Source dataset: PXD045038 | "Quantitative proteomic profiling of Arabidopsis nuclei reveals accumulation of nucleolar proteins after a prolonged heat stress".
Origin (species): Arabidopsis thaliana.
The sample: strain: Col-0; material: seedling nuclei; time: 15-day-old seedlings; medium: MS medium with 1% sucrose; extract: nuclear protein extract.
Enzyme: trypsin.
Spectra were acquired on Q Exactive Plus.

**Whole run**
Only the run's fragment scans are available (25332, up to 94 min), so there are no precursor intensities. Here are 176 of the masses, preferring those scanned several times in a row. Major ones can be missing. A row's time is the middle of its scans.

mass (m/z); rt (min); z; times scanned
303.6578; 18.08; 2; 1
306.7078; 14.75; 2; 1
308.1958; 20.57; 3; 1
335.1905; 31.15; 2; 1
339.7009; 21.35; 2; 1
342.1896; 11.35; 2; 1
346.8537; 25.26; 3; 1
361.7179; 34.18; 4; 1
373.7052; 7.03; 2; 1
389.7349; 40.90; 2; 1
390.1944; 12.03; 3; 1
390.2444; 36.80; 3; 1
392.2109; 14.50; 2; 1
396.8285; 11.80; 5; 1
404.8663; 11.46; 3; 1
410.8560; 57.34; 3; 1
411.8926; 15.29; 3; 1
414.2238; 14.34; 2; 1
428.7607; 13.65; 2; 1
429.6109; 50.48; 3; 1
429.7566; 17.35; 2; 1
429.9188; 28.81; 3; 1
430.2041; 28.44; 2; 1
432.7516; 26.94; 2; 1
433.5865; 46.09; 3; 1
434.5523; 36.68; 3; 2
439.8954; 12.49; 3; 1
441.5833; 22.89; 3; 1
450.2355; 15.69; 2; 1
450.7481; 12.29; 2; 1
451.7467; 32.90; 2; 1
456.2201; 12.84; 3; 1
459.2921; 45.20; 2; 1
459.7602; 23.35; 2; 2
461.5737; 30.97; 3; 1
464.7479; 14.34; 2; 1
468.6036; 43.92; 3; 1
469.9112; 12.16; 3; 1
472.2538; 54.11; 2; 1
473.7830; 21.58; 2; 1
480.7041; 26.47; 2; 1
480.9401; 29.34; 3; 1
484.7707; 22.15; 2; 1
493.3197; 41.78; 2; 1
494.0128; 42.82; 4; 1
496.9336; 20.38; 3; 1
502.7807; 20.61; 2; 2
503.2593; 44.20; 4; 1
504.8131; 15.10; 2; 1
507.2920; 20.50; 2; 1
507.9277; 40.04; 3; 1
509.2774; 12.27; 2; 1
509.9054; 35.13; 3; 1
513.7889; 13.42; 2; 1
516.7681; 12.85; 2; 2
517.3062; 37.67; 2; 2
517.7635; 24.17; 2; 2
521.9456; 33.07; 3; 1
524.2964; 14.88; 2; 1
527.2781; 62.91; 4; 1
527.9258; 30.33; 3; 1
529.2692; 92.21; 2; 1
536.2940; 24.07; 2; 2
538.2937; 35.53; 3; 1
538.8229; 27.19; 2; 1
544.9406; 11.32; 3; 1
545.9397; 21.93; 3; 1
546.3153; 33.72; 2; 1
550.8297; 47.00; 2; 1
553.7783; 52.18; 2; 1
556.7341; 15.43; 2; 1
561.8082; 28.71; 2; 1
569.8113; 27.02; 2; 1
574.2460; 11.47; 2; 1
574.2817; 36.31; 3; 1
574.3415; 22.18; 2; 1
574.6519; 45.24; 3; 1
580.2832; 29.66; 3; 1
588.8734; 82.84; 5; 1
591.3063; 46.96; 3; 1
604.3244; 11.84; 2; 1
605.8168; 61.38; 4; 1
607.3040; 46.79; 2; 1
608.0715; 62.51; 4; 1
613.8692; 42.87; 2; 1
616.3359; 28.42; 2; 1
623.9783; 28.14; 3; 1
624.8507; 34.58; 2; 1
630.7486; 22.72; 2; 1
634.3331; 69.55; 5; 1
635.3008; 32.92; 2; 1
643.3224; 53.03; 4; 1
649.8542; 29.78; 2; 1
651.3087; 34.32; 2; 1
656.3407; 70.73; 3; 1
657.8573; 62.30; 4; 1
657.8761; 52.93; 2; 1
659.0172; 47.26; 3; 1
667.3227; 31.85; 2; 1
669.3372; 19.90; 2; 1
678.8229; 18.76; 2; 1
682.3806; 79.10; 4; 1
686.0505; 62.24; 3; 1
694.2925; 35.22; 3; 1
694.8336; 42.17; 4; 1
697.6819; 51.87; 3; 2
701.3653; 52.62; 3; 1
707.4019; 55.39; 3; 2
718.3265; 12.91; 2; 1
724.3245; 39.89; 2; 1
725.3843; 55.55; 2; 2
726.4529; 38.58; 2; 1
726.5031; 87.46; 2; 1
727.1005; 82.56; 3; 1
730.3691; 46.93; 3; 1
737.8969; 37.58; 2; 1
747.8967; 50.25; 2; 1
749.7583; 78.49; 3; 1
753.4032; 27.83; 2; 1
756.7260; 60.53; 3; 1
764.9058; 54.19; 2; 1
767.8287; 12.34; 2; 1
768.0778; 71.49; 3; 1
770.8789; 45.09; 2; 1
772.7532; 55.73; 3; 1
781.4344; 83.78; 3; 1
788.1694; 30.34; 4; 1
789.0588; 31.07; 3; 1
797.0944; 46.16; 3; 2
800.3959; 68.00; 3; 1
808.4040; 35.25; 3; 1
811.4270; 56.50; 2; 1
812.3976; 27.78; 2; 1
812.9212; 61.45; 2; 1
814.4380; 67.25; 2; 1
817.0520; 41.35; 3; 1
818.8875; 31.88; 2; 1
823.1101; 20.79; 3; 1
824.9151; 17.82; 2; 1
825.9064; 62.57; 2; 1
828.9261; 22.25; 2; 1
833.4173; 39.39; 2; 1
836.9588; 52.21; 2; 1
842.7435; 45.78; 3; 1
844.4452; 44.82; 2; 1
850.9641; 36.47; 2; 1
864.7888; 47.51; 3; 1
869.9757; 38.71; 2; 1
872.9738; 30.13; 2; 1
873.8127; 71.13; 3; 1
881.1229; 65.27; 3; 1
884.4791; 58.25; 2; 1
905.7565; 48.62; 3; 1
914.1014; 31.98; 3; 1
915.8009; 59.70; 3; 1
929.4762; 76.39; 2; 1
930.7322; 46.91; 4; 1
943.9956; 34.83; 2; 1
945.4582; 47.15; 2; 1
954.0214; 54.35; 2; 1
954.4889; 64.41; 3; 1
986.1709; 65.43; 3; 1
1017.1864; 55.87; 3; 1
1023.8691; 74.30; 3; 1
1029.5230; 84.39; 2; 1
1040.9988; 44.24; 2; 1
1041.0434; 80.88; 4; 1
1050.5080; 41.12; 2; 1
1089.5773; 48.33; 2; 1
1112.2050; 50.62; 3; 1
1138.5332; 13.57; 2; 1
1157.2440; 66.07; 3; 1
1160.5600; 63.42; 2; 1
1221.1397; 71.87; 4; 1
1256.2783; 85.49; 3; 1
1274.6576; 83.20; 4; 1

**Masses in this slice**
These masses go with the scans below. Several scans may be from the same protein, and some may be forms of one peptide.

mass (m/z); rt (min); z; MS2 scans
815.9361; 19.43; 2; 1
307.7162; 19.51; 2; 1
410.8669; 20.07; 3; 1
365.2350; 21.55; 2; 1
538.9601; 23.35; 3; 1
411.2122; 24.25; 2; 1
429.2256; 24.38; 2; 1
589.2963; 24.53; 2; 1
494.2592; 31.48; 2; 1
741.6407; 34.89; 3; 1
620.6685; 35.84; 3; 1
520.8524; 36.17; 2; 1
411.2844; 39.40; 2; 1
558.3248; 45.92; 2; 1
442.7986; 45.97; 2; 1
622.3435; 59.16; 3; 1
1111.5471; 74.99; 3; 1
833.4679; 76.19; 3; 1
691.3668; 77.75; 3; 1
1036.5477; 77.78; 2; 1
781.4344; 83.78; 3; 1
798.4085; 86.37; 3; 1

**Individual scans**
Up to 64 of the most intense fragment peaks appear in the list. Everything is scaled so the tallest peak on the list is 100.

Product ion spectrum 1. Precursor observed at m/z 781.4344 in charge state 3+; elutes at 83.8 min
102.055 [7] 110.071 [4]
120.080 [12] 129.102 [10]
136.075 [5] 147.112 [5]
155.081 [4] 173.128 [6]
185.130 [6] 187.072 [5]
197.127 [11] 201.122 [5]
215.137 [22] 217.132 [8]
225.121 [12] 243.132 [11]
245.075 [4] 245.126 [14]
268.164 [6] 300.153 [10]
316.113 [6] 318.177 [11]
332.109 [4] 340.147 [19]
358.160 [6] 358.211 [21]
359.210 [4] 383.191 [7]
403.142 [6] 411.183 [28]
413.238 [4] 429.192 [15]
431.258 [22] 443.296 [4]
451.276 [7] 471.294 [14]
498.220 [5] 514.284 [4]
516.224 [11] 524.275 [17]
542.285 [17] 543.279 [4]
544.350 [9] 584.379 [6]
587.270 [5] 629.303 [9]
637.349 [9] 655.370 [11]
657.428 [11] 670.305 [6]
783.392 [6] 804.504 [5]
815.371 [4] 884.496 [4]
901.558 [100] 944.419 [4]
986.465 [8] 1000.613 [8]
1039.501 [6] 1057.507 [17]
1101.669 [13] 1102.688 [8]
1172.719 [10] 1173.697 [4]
Putative IDs: {"ELDALLSDEALATVPFLILGNK": "99%"}
Protein: Small COPII coat GTPase SAR1B (SAR1B, Q01474)
Assignments: 147.112 (y1) | 318.177 (y3) | 431.258 (y4) | 544.350 (y5) | 657.428 (y6) | 804.504 (y7) | 901.558 (y8) | 451.276 (y8++) | 1000.613 (y9) | 1101.669 (y10) | 1172.719 (y11) | 243.132 (b2) | 358.160 (b3) | 429.192 (b4) | 542.285 (b5) | 655.370 (b6) | 986.465 (b9) | 1057.507 (b10) | 129.102 (y1-H2O) | 225.121 (b2-H2O) | 340.147 (b3-H2O) | 411.183 (b4-H2O) | 524.275 (b5-H2O) | 637.349 (b6-H2O) | 1039.501 (b10-H2O) | 102.055 (a1) | 215.137 (a2) | 514.284 (a5) | 173.128 (LS-CO internal) | 185.130 (AL internal) | 187.072 (DA internal) | 197.127 (VP internal) | 201.122 (LS internal) | 217.132 (PF-CO internal) | 245.075 (DE internal) | 245.126 (PF internal) | 300.153 (LDA internal) | 316.113 (DEA internal) | 332.109 (SDE internal) | 358.211 (PFL internal) | 413.238 (LDAL internal) | 471.294 (PFLI internal) | 584.379 (PFLIL internal) | 120.080 (Imm-F)

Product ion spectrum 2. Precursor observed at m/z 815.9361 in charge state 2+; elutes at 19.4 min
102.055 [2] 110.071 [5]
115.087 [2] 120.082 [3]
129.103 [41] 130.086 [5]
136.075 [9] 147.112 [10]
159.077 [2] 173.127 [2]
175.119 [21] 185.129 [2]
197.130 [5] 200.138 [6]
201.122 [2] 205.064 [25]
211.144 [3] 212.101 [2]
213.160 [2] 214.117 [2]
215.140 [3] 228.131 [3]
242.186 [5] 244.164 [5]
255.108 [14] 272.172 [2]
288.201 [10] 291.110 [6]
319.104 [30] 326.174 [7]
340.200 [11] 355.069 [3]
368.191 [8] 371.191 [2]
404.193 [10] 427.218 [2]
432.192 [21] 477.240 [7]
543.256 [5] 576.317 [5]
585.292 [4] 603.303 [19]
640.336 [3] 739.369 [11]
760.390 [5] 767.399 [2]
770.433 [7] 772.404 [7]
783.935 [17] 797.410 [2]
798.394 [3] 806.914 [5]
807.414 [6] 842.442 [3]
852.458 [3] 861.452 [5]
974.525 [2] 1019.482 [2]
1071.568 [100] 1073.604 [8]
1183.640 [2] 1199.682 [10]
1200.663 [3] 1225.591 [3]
Putative IDs: {"M[+15.9949]GNLKPLTGTQGEIR": "99%"}
Protein: Peroxidase 23 (PER23, O80912)
Assignments: 175.119 (y1) | 288.201 (y2) | 760.390 (y7) | 861.452 (y8) | 974.525 (y9) | 1071.568 (y10) | 1199.682 (y11) | 205.064 (b2) | 319.104 (b3) | 432.192 (b4) | 770.433 (b7) | 585.292 (y5-NH3) | 255.108 (b3-CH4SO) | 368.191 (b4-CH4SO) | 543.256 (b5-NH3) | 291.110 (a3) | 783.935 (prec-CH4SO++) | 806.914 (prec-H2O++) | 807.414 (prec-NH3++) | 159.077 (TG internal) | 197.130 (LT-H2O internal) | 211.144 (PL internal) | 215.140 (LT internal) | 242.186 (LK internal) | 102.055 (Imm-E)

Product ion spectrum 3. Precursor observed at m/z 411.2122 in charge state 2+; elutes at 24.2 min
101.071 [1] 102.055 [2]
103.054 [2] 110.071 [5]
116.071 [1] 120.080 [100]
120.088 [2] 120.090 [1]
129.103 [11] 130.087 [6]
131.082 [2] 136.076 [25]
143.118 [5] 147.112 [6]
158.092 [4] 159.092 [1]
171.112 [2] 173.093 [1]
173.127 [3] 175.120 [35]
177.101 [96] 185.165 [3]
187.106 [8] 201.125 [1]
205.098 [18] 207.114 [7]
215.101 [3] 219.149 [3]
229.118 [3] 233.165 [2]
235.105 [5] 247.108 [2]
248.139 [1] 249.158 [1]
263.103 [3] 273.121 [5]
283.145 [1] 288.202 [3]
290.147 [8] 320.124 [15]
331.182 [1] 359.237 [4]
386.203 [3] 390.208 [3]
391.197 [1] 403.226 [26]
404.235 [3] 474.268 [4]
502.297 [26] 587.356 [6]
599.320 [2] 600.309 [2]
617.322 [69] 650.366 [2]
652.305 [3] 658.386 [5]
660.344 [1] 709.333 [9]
Putative IDs: {"GFDVIDR": "99%"}
Protein: Peroxidase 23 (PER23, O80912)
Assignments: 175.120 (y1) | 290.147 (y2) | 403.226 (y3) | 502.297 (y4) | 617.322 (y5) | 205.098 (b2) | 320.124 (b3) | 158.092 (y1-NH3) | 273.121 (y2-NH3) | 386.203 (y3-NH3) | 599.320 (y5-H2O) | 600.309 (y5-NH3) | 177.101 (a2) | 187.106 (DV-CO internal) | 201.125 (ID-CO internal) | 215.101 (DV internal) | 229.118 (ID internal) | 263.103 (FD internal) | 120.080 (Imm-F)

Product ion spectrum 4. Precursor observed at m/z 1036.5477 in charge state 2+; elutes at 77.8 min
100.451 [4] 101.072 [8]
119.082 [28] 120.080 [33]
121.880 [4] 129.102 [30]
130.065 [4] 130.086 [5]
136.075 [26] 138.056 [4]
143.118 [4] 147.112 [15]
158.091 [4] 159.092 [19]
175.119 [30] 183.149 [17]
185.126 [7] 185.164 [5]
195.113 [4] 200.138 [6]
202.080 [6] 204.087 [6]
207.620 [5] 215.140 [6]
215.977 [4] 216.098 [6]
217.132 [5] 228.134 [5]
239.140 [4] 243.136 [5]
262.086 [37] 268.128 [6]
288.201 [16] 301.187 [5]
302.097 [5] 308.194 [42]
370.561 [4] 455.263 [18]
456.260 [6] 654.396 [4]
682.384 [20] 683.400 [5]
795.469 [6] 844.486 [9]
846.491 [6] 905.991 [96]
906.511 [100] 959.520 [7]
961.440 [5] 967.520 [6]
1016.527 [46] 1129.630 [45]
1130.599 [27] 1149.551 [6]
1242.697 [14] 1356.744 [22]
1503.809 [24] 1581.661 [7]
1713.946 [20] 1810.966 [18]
Putative IDs: {"TC[+57.0215]PPIFNIIGDTIVNELR": "99%"}
Protein: Peroxidase 23 (PER23, O80912)
Assignments: 175.119 (y1) | 288.201 (y2) | 844.486 (y7) | 959.520 (y8) | 1016.527 (y9) | 1129.630 (y10) | 1242.697 (y11) | 1356.744 (y12) | 1503.809 (y13) | 1713.946 (y15) | 905.991 (y16++) | 262.086 (b2) | 158.091 (y1-NH3) | 195.113 (PP internal) | 200.138 (NI-CO internal) | 215.140 (TI internal) | 228.134 (NI internal) | 308.194 (PPI internal) | 455.263 (PPIF internal) | 120.080 (Imm-F)

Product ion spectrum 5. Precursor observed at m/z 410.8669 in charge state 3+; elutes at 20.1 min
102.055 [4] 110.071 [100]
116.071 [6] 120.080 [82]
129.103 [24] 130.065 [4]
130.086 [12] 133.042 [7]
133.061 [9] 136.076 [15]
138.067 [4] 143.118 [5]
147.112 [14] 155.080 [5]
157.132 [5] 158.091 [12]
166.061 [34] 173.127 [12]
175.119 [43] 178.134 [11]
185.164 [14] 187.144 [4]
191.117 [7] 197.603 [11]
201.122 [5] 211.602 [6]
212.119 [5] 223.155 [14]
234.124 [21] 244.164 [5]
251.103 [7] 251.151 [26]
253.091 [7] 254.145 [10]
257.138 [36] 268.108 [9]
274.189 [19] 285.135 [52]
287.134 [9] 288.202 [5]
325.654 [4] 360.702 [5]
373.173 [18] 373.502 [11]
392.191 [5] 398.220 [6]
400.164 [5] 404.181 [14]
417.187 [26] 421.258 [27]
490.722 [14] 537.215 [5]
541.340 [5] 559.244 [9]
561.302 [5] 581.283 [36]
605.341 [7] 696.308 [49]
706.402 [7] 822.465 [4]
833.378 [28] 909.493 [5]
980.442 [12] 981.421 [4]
Putative IDs: {"LHFHDC[+57.0215]FVR": "99%"}
Protein: Peroxidase 23 (PER23, O80912) (or a close relative)
Assignments: 175.119 (y1) | 274.189 (y2) | 421.258 (y3) | 581.283 (y4) | 696.308 (y5) | 833.378 (y6) | 417.187 (y6++) | 980.442 (y7) | 490.722 (y7++) | 559.244 (y8++) | 373.173 (y8+++) | 251.151 (b2) | 398.220 (b3) | 325.654 (b5++) | 158.091 (y1-NH3) | 223.155 (a2) | 253.091 (HD internal) | 257.138 (HF-CO internal) | 285.135 (HF internal) | 400.164 (FHD internal) | 110.071 (Imm-H) | 120.080 (Imm-F) | 133.042 (Imm-C(cam))

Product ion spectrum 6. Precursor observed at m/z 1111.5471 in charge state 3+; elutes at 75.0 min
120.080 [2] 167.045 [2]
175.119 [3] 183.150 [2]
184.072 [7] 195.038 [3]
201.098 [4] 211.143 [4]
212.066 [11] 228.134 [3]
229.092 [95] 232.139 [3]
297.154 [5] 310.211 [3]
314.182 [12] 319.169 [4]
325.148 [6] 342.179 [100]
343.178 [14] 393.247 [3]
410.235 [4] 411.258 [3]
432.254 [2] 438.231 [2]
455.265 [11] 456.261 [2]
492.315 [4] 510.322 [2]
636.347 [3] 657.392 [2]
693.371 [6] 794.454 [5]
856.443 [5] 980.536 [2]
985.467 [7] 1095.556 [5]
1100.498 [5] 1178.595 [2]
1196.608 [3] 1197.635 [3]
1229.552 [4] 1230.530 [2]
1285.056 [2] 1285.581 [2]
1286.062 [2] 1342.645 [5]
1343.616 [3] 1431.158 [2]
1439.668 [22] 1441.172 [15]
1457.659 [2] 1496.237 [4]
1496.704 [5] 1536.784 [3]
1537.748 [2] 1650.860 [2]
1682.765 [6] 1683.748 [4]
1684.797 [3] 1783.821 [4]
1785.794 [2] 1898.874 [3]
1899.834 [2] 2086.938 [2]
Putative IDs: {"NNIIPLVTVFHWDTPQDLEDEYGGFLSGR": "99%"}
Protein: Beta-D-glucopyranosyl abscisate beta-glucosidase (BGLU18, Q9SE50)
Assignments: 175.119 (y1) | 232.139 (y2) | 319.169 (y3) | 432.254 (y4) | 636.347 (y6) | 693.371 (y7) | 856.443 (y8) | 985.467 (y9) | 1100.498 (y10) | 1229.552 (y11) | 1342.645 (y12) | 1457.659 (y13) | 1682.765 (y15) | 1783.821 (y16) | 1898.874 (y17) | 1439.668 (y25++) | 1496.237 (y26++) | 229.092 (b2) | 342.179 (b3) | 455.265 (b4) | 1650.860 (b14) | 1431.158 (y25-NH3++) | 212.066 (b2-NH3) | 325.148 (b3-NH3) | 438.231 (b4-NH3) | 201.098 (a2) | 314.182 (a3) | 183.150 (IP-CO internal) | 211.143 (IP internal) | 228.134 (NI internal) | 310.211 (PLV internal) | 411.258 (PLVT internal) | 120.080 (Imm-F)

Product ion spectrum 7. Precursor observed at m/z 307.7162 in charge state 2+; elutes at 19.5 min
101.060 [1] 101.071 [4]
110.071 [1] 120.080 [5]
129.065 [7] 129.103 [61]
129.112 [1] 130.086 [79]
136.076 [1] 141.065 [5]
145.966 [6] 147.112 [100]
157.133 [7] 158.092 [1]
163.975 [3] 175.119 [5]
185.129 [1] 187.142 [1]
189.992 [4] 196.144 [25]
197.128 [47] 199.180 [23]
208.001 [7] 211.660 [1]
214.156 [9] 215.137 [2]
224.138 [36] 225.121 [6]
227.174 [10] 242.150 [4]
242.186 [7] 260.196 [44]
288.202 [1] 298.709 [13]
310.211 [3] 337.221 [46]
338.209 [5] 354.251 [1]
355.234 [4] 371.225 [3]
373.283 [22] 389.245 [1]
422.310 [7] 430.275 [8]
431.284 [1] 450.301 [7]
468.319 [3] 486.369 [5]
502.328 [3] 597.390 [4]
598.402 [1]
Putative IDs: no confident match

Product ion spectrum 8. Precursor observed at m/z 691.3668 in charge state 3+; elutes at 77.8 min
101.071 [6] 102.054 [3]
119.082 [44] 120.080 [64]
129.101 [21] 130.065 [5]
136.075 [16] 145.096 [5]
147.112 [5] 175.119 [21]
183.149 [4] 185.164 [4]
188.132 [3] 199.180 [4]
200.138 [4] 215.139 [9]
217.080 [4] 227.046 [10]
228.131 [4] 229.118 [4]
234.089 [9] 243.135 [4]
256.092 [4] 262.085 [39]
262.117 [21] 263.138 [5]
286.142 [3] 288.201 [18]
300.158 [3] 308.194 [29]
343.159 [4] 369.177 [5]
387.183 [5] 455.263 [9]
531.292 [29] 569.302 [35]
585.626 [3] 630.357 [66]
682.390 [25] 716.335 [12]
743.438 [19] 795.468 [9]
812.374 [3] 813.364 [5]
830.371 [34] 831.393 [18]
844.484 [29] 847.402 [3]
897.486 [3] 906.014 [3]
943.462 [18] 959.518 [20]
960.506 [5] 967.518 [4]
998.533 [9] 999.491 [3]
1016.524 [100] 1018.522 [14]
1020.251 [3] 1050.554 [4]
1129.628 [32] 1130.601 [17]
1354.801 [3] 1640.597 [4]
The same neutral mass as scan 4, in a different charge state and at about the same time. Recurring here: scan 4's b2, y1, y2, y7, y8, y9 and y10.
Putative IDs: {"TC[+57.0215]PPIFNIIGDTIVNELR": "99%"}
Protein: Peroxidase 23 (PER23, O80912)
Assignments: 175.119 (y1) | 288.201 (y2) | 531.292 (y4) | 630.357 (y5) | 743.438 (y6) | 844.484 (y7) | 959.518 (y8) | 1016.524 (y9) | 1129.628 (y10) | 906.014 (y16++) | 262.085 (b2) | 716.335 (b6) | 830.371 (b7) | 943.462 (b8) | 998.533 (y9-H2O) | 999.491 (y9-NH3) | 897.486 (y16-NH3++) | 812.374 (b7-H2O) | 813.364 (b7-NH3) | 234.089 (a2) | 215.139 (TI internal) | 217.080 (DT internal) | 262.117 (FN internal) | 308.194 (PPI internal) | 343.159 (VNE internal) | 387.183 (IGDT internal) | 455.263 (PPIF internal) | 569.302 (PPIFN internal) | 682.390 (PPIFNI internal) | 102.054 (Imm-E) | 120.080 (Imm-F)

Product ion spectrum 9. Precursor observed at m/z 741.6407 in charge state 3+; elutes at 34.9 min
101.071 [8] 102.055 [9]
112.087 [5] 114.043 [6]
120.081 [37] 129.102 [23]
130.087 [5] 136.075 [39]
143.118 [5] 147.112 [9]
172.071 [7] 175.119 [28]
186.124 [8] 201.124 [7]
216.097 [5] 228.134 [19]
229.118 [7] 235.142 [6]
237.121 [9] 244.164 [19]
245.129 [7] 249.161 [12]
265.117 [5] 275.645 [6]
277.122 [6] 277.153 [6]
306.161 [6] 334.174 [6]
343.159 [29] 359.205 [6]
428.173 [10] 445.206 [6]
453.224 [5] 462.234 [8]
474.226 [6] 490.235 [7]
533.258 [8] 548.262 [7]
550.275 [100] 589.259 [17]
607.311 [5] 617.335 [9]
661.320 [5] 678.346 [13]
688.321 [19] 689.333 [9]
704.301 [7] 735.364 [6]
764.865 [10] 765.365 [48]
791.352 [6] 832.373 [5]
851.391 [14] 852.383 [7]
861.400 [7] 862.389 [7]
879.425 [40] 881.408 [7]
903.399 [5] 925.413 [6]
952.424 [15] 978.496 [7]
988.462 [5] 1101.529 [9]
Putative IDs: unknown

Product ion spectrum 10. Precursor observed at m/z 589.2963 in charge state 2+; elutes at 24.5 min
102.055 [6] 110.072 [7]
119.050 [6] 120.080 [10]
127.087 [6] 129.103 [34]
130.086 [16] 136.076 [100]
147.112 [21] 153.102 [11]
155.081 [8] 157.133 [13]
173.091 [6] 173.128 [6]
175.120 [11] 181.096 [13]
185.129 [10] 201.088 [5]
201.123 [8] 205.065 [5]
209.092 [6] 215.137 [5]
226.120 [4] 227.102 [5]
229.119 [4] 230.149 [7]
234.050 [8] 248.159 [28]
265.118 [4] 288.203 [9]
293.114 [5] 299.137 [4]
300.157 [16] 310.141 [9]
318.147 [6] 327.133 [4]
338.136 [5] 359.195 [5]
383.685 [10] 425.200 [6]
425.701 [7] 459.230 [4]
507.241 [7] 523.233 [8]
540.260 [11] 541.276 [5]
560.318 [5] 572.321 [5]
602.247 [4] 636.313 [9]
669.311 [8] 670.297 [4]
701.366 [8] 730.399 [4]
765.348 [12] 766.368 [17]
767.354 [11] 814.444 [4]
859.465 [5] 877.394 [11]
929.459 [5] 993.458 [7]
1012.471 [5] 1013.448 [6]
Putative IDs: {"LADLELSM[+15.9949]NR": "90%"}
Protein: Leucine-rich repeat-containing N-terminal plant-type domain-containing protein (At5g12940, A0A5S9Y5U7)
Assignments: 175.120 (y1) | 523.233 (y4) | 636.313 (y5) | 765.348 (y6) | 993.458 (y8) | 185.129 (b2) | 300.157 (b3) | 459.230 (y4-CH4SO) | 572.321 (y5-CH4SO) | 814.444 (y7-CH4SO) | 157.133 (a2) | 102.055 (Imm-E)

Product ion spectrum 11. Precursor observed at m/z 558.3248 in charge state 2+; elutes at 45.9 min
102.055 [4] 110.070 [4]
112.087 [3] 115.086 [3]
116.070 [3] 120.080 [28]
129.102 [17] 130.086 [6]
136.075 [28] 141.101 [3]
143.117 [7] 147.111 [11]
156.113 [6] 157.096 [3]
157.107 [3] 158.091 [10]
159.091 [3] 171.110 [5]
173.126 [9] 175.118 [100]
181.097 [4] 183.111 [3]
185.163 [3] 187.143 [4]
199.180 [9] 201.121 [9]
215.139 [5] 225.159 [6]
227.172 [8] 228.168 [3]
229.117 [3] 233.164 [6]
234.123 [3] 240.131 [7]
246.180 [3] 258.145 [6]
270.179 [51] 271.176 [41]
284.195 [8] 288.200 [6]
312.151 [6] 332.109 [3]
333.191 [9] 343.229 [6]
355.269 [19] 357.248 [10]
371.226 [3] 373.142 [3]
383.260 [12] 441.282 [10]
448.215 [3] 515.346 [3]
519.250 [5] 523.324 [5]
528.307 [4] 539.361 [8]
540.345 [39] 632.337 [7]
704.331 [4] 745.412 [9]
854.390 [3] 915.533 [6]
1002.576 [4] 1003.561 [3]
Putative IDs: {"LSGIIIADWK": "99%"}
Protein: Leucine-rich repeat-containing N-terminal plant-type domain-containing protein (At5g12940, A0A5S9Y5U7)
Assignments: 147.111 (y1) | 333.191 (y2) | 448.215 (y3) | 519.250 (y4) | 632.337 (y5) | 745.412 (y6) | 915.533 (y8) | 1002.576 (y9) | 201.121 (b2) | 258.145 (b3) | 371.226 (b4) | 129.102 (y1-H2O) | 130.086 (y1-NH3) | 183.111 (b2-H2O) | 240.131 (b3-H2O) | 173.126 (a2) | 343.229 (a4) | 159.091 (Imm-W)

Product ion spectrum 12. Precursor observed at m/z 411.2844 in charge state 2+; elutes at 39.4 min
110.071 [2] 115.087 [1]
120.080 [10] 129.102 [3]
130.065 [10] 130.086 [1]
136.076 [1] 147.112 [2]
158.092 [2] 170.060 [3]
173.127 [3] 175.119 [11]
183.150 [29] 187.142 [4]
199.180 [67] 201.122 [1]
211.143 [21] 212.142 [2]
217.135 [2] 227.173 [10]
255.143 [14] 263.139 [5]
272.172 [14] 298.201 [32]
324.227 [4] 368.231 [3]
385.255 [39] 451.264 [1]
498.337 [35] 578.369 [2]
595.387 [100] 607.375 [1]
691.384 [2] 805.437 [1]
Putative IDs: {"LLPLLPR": "70%", "IIPLLPR": "25%"}
The I/L forms fit the peaks equally well.
Protein: Lipoxygenase 2, chloroplastic (LOX2, P38418)
Assignments, assuming the first: 175.119 (y1) | 272.172 (y2) | 385.255 (y3) | 498.337 (y4) | 595.387 (y5) | 298.201 (y5++) | 227.173 (b2) | 324.227 (b3) | 158.092 (y1-NH3) | 255.143 (y2-NH3) | 368.231 (y3-NH3) | 578.369 (y5-NH3) | 199.180 (a2) | 183.150 (LP-CO internal) | 211.143 (LP internal)

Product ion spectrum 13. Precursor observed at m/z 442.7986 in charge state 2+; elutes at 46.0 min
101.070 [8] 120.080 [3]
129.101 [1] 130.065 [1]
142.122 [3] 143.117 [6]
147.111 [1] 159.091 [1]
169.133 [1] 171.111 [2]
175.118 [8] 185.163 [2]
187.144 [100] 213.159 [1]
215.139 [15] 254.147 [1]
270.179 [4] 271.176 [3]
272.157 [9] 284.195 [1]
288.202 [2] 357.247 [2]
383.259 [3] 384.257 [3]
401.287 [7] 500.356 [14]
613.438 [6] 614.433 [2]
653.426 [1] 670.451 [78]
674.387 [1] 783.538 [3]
Putative IDs: {"TLGLVLLR": "99%"}
Protein: Small nuclear ribonucleoprotein-associated protein (At4g20440, A0A384KCA8)
Assignments: 175.118 (y1) | 288.202 (y2) | 401.287 (y3) | 500.356 (y4) | 613.438 (y5) | 670.451 (y6) | 783.538 (y7) | 215.139 (b2) | 272.157 (b3) | 271.176 (y2-NH3) | 384.257 (y3-NH3) | 653.426 (y6-NH3) | 254.147 (b3-H2O) | 187.144 (a2) | 143.117 (LG-CO internal) | 171.111 (LG internal) | 185.163 (LV-CO internal) | 213.159 (LV internal) | 270.179 (GLV internal) | 284.195 (LGL internal)

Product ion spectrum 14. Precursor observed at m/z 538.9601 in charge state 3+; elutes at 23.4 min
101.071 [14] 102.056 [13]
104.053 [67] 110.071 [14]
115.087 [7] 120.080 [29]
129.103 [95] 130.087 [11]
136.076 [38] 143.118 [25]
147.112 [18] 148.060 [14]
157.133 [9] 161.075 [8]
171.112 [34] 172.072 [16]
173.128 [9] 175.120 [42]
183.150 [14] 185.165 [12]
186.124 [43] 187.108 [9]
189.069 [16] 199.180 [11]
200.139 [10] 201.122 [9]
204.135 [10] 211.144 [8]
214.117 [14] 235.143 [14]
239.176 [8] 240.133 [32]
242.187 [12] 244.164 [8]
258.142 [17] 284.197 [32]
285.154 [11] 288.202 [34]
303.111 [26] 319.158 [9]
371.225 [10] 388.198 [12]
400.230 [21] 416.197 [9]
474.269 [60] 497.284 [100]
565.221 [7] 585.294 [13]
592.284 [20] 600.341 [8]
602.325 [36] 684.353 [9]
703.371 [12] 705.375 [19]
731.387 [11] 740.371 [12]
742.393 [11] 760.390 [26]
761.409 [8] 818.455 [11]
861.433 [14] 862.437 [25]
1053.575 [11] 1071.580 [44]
Compared with scan 2, this peptide measures about 16.00 Da lighter. The peaks in common include scan 2's y1, y2, y7, y8 and y10. Moved by the same mass: that scan's b2 to 189.069, b3 to 303.111, b4 to 416.197.
Putative IDs: {"MGNLKPLTGTQGEIR": "99%"}
Protein: Peroxidase 23 (PER23, O80912)
Assignments: 175.120 (y1) | 288.202 (y2) | 474.269 (y4) | 602.325 (y5) | 703.371 (y6) | 760.390 (y7) | 861.433 (y8) | 1071.580 (y10) | 600.341 (y11++) | 189.069 (b2) | 303.111 (b3) | 416.197 (b4) | 585.294 (y5-NH3) | 1053.575 (y10-H2O) | 161.075 (a2) | 388.198 (a4) | 285.154 (GNL internal) | 101.071 (Imm-Q) | 102.056 (Imm-E) | 104.053 (Imm-M)

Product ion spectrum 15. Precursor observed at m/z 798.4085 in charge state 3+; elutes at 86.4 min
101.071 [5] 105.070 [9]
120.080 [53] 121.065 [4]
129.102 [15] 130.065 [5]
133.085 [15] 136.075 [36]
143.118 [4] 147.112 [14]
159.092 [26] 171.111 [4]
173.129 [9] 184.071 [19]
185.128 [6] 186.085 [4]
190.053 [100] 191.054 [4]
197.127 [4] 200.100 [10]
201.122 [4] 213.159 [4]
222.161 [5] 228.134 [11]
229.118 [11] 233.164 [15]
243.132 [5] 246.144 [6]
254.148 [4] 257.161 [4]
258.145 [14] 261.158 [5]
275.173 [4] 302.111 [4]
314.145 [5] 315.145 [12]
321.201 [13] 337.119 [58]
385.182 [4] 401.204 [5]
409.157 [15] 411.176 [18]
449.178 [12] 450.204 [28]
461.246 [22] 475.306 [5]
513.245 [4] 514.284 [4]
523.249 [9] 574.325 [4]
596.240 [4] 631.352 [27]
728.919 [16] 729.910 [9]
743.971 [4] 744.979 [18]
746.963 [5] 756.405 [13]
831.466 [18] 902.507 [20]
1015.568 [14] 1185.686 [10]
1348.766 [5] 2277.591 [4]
Putative IDs: {"[+42.0106]-M[+15.9949]FLFDWFYGILASLGLWQK": "99%"}
Protein: Small COPII coat GTPase SAR1B (SAR1B, Q01474)
Assignments: 147.112 (y1) | 275.173 (y2) | 461.246 (y3) | 574.325 (y4) | 631.352 (y5) | 831.466 (y7) | 902.507 (y8) | 1015.568 (y9) | 1185.686 (y11) | 1348.766 (y12) | 190.053 (b1) | 337.119 (b2) | 450.204 (b3) | 129.102 (y1-H2O) | 257.161 (y2-H2O) | 258.145 (y2-NH3) | 143.118 (GI-CO internal) | 171.111 (GI internal) | 173.129 (SL-CO internal) | 185.128 (LA internal) | 201.122 (SL internal) | 233.164 (FL-CO internal) | 261.158 (FL internal) | 302.111 (DW internal) | 315.145 (WQ internal) | 449.178 (FDW internal) | 523.249 (FLFD internal) | 101.071 (Imm-Q) | 120.080 (Imm-F) | 136.075 (Imm-Y) | 159.092 (Imm-W)

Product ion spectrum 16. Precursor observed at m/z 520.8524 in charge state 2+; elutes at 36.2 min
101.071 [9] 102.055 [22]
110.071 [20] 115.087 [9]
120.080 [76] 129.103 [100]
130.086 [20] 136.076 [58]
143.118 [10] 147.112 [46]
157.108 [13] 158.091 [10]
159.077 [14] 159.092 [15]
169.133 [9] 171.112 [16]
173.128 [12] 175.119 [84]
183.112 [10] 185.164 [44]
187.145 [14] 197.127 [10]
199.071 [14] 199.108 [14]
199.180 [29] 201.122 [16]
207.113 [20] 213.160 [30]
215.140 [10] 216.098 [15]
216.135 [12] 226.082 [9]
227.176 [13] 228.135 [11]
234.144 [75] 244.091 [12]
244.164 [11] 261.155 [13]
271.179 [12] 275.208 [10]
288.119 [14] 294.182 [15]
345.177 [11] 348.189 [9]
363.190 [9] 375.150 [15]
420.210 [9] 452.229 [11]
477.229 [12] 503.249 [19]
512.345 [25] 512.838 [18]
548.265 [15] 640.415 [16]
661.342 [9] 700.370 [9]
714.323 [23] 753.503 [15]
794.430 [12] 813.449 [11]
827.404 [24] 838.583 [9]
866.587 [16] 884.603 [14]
Putative IDs: {"RTLGLVLLR": "90%"}
Protein: Small nuclear ribonucleoprotein-associated protein (At4g20440, A0A384KCA8)
Assignments: 175.119 (y1) | 884.603 (y8) | 271.179 (b5++) | 640.415 (b6) | 753.503 (b7) | 866.587 (b8) | 157.108 (y1-H2O) | 158.091 (y1-NH3) | 512.345 (prec-NH3++)

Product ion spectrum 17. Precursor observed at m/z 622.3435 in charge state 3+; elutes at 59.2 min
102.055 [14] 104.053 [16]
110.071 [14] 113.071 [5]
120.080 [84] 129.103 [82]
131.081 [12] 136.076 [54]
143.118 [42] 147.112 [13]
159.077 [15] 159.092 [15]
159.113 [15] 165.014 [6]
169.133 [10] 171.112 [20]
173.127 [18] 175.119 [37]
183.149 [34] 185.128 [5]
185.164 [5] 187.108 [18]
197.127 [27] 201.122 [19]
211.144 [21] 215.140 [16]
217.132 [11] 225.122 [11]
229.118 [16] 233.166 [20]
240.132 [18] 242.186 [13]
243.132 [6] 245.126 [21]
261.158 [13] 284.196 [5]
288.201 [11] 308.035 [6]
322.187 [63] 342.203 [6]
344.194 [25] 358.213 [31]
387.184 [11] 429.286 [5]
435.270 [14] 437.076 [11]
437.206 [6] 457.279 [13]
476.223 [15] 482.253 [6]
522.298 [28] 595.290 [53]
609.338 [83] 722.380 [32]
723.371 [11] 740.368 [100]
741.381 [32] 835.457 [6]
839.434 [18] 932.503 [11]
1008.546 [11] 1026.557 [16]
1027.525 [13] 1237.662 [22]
Putative IDs: {"ASVELKPISTVMSSFLR": "99%"}
Protein: Small ribosomal subunit protein uS8my (RPS15AE, Q9M0E0)
Assignments: 175.119 (y1) | 288.201 (y2) | 435.270 (y3) | 522.298 (y4) | 609.338 (y5) | 740.368 (y6) | 839.434 (y7) | 1027.525 (y9) | 1237.662 (y11) | 159.077 (b2) | 387.184 (b4) | 722.380 (y6-H2O) | 240.132 (b3-H2O) | 482.253 (b5-H2O) | 131.081 (a2) | 342.203 (VEL internal) | 102.055 (Imm-E) | 104.053 (Imm-M) | 120.080 (Imm-F)

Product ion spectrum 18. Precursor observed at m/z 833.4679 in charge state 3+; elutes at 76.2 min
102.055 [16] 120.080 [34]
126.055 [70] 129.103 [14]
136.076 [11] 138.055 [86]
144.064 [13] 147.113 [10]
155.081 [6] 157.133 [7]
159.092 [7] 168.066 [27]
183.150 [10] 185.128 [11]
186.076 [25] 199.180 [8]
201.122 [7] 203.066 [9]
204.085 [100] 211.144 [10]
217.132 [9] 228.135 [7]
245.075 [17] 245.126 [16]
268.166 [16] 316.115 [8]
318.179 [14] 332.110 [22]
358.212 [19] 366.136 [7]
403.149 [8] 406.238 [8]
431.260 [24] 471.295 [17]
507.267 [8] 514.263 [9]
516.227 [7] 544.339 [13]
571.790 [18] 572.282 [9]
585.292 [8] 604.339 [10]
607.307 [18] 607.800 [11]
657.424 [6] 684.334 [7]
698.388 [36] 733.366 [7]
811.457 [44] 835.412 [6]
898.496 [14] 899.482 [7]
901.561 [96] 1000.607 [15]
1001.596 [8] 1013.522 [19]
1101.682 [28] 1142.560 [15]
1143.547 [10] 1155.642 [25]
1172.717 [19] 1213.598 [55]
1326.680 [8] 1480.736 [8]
Compared with scan 1, this peptide measures about 156.10 Da heavier. Shared peaks include that scan's y3, y4, y5, y6, y8, y9, y10 and y11. Moved by the same mass: that scan's b3 to 514.263 (b4 here), b4 to 585.292 (b5 here), b5 to 698.388 (b6 here), b6 to 811.457 (b7 here), b9 to 1142.560 (b10 here).
Putative IDs: {"RELDALLSDEALATVPFLILGNK": "99%"}
Protein: Small COPII coat GTPase SAR1B (SAR1B, Q01474)
Assignments: 147.113 (y1) | 318.179 (y3) | 431.260 (y4) | 544.339 (y5) | 657.424 (y6) | 901.561 (y8) | 1000.607 (y9) | 1101.682 (y10) | 1172.717 (y11) | 514.263 (b4) | 585.292 (b5) | 698.388 (b6) | 811.457 (b7) | 406.238 (b7++) | 898.496 (b8) | 1013.522 (b9) | 507.267 (b9++) | 1142.560 (b10) | 571.790 (b10++) | 1213.598 (b11) | 607.307 (b11++) | 1326.680 (b12) | 129.103 (y1-H2O) | 1480.736 (b14-H2O) | 157.133 (AL-CO internal) | 185.128 (AL internal) | 201.122 (LS internal) | 203.066 (SD internal) | 217.132 (PF-CO internal) | 245.075 (DE internal) | 245.126 (PF internal) | 316.115 (DEA internal) | 332.110 (SDE internal) | 358.212 (PFL internal) | 471.295 (PFLI internal) | 102.055 (Imm-E) | 120.080 (Imm-F)

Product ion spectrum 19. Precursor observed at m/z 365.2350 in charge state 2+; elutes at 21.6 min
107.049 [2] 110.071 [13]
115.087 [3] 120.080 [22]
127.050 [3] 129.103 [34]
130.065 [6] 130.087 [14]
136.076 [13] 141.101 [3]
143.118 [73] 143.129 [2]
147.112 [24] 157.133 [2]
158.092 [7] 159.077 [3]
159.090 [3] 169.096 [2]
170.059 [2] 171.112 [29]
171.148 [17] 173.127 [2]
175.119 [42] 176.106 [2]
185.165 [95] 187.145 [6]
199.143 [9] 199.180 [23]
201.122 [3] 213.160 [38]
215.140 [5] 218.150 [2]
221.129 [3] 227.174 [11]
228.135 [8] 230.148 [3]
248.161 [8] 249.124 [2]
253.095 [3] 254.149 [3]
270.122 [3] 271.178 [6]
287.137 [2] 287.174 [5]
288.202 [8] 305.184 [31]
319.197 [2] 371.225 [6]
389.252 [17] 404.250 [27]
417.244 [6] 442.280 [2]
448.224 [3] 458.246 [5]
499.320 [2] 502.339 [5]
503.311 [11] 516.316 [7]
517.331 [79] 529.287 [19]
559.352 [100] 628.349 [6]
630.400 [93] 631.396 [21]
Putative IDs: {"VAGITLR": "99%"}
Protein: Leucine-rich repeat-containing N-terminal plant-type domain-containing protein (At5g12940, A0A5S9Y5U7)
Assignments: 175.119 (y1) | 288.202 (y2) | 389.252 (y3) | 502.339 (y4) | 559.352 (y5) | 630.400 (y6) | 171.112 (b2) | 228.135 (b3) | 158.092 (y1-NH3) | 271.178 (y2-NH3) | 143.118 (a2)

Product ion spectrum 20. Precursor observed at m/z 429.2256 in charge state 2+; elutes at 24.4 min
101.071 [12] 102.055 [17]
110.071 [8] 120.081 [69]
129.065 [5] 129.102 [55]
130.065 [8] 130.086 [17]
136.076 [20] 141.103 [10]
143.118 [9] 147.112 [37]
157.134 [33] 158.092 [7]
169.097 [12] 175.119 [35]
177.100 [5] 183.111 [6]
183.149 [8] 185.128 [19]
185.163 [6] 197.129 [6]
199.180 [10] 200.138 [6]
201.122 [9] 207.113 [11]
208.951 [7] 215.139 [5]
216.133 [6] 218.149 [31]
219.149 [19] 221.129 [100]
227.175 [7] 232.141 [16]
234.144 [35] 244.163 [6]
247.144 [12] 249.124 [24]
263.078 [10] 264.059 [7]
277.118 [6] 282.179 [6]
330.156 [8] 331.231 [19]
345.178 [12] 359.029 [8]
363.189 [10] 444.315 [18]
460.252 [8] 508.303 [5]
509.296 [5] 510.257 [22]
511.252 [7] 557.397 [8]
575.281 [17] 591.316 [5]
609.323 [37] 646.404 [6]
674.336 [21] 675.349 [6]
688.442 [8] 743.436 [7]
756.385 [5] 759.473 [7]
Putative IDs: {"TFVFESK": "99%"}
Protein: Jacalin-related lectin 20 (JAL20, O80998)
Assignments: 147.112 (y1) | 234.144 (y2) | 363.189 (y3) | 510.257 (y4) | 609.323 (y5) | 756.385 (y6) | 249.124 (b2) | 129.102 (y1-H2O) | 130.086 (y1-NH3) | 216.133 (y2-H2O) | 345.178 (y3-H2O) | 591.316 (y5-H2O) | 221.129 (a2) | 102.055 (Imm-E) | 120.081 (Imm-F)

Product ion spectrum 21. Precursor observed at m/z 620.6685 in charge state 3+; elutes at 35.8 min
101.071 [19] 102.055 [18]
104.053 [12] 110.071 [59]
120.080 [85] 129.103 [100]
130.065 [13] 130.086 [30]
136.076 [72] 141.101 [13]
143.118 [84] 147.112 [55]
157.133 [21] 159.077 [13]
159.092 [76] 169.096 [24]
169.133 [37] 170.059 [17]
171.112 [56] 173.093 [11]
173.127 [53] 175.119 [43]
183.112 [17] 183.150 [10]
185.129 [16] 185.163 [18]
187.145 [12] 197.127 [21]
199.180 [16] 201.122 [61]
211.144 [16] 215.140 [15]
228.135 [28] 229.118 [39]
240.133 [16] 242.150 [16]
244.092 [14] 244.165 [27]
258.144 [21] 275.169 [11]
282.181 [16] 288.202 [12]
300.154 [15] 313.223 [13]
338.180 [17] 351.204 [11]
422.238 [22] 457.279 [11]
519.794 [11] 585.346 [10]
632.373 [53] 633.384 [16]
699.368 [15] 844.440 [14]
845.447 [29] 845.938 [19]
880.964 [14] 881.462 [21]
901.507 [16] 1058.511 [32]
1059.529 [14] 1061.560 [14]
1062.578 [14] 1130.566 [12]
Putative IDs: {"VAGITLRGESEDPLFQK": "90%"}
Protein: Leucine-rich repeat-containing N-terminal plant-type domain-containing protein (At5g12940, A0A5S9Y5U7)
Assignments: 147.112 (y1) | 275.169 (y2) | 422.238 (y3) | 632.373 (y5) | 845.447 (y15++) | 880.964 (y16++) | 171.112 (b2) | 228.135 (b3) | 129.103 (y1-H2O) | 130.086 (y1-NH3) | 258.144 (y2-NH3) | 143.118 (a2) | 242.150 (AGI internal) | 101.071 (Imm-Q) | 102.055 (Imm-E) | 120.080 (Imm-F) | 881.462 (y16++ iso1)

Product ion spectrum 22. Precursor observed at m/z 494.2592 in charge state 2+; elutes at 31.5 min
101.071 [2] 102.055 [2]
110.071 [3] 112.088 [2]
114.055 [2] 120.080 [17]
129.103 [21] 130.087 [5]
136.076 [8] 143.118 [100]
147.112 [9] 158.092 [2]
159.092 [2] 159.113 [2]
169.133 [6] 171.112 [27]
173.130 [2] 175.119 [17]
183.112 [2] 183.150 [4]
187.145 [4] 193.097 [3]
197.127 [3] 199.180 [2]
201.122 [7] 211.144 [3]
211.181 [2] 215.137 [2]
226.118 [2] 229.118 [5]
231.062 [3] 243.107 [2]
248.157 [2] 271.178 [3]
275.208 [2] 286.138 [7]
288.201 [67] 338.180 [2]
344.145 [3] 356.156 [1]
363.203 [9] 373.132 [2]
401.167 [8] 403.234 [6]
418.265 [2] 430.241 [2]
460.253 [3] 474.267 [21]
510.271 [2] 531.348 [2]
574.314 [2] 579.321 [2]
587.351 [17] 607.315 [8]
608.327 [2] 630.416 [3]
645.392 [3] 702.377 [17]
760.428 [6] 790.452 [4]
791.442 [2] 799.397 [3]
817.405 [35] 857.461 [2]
Putative IDs: {"GLDDIADIR": "99%"}
Protein: Lipoxygenase 2, chloroplastic (LOX2, P38418)
Assignments: 175.119 (y1) | 288.201 (y2) | 403.234 (y3) | 474.267 (y4) | 587.351 (y5) | 702.377 (y6) | 817.405 (y7) | 171.112 (b2) | 286.138 (b3) | 401.167 (b4) | 158.092 (y1-NH3) | 271.178 (y2-NH3) | 799.397 (y7-H2O) | 143.118 (a2) | 201.122 (LD-CO internal) | 229.118 (LD internal) | 231.062 (DD internal) | 344.145 (LDD internal) | 112.088 (Imm-R-NH3)

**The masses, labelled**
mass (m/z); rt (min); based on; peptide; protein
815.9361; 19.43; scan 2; M[+15.9949]GNLKPLTGTQGEIR; PER23
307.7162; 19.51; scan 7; unknown; -
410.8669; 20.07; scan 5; LHFHDC[+57.0215]FVR; PER23 (or a close relative)
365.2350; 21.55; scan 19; VAGITLR; Leucine-rich repeat-containing N-terminal plant-type domain-containing protein (A0A5S9Y5U7)
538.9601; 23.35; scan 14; MGNLKPLTGTQGEIR; PER23
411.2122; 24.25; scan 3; GFDVIDR; PER23
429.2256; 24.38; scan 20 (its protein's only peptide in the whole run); TFVFESK; JAL20 (rests on one peptide)
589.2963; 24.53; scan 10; LADLELSM[+15.9949]NR; Leucine-rich repeat-containing N-terminal plant-type domain-containing protein (A0A5S9Y5U7)
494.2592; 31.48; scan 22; GLDDIADIR; LOX2
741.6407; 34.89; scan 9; unknown; -
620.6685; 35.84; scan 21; VAGITLRGESEDPLFQK; Leucine-rich repeat-containing N-terminal plant-type domain-containing protein (A0A5S9Y5U7)
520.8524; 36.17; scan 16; RTLGLVLLR; Small nuclear ribonucleoprotein-associated protein (A0A384KCA8)
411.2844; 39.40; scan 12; LLPLLPR (I or L uncertain); LOX2
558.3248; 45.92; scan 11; LSGIIIADWK; Leucine-rich repeat-containing N-terminal plant-type domain-containing protein (A0A5S9Y5U7)
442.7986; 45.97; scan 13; TLGLVLLR; Small nuclear ribonucleoprotein-associated protein (A0A384KCA8)
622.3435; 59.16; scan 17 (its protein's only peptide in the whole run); ASVELKPISTVMSSFLR; RPS15AE (rests on one peptide)
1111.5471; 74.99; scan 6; NNIIPLVTVFHWDTPQDLEDEYGGFLSGR; BGLU18
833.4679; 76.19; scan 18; RELDALLSDEALATVPFLILGNK; SAR1B
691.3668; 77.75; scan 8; TC[+57.0215]PPIFNIIGDTIVNELR; PER23
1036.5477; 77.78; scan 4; TC[+57.0215]PPIFNIIGDTIVNELR; PER23
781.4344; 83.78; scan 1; ELDALLSDEALATVPFLILGNK; SAR1B
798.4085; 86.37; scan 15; [+42.0106]-M[+15.9949]FLFDWFYGILASLGLWQK; SAR1B

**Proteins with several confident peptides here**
- Scans 1, 15 and 18: 3 peptides of Small COPII coat GTPase SAR1B (SAR1B, Q01474). These scans cover residues 1-19 and 108-130 of its 193 residues.
- Scans 2, 3, 4, 5, 8 and 14: 4 peptides of Peroxidase 23 (PER23, O80912). These scans cover residues 39-56, 68-76, 105-111 and 312-326 of its 349 residues. 1 of the peptides could also come from a close relative.
- Scans 10, 11, 19 and 21: 4 peptides of Leucine-rich repeat-containing N-terminal plant-type domain-containing protein (At5g12940, A0A5S9Y5U7). These scans cover residues 74-90, 111-120 and 232-241 of its 371 residues.
- Scans 12 and 22: 2 peptides of Lipoxygenase 2, chloroplastic (LOX2, P38418). These scans cover residues 94-102 and 360-366 of its 896 residues.
- Scans 13 and 16: 2 peptides of Small nuclear ribonucleoprotein-associated protein (At4g20440, A0A384KCA8). These scans cover residues 67-75 of its 257 residues.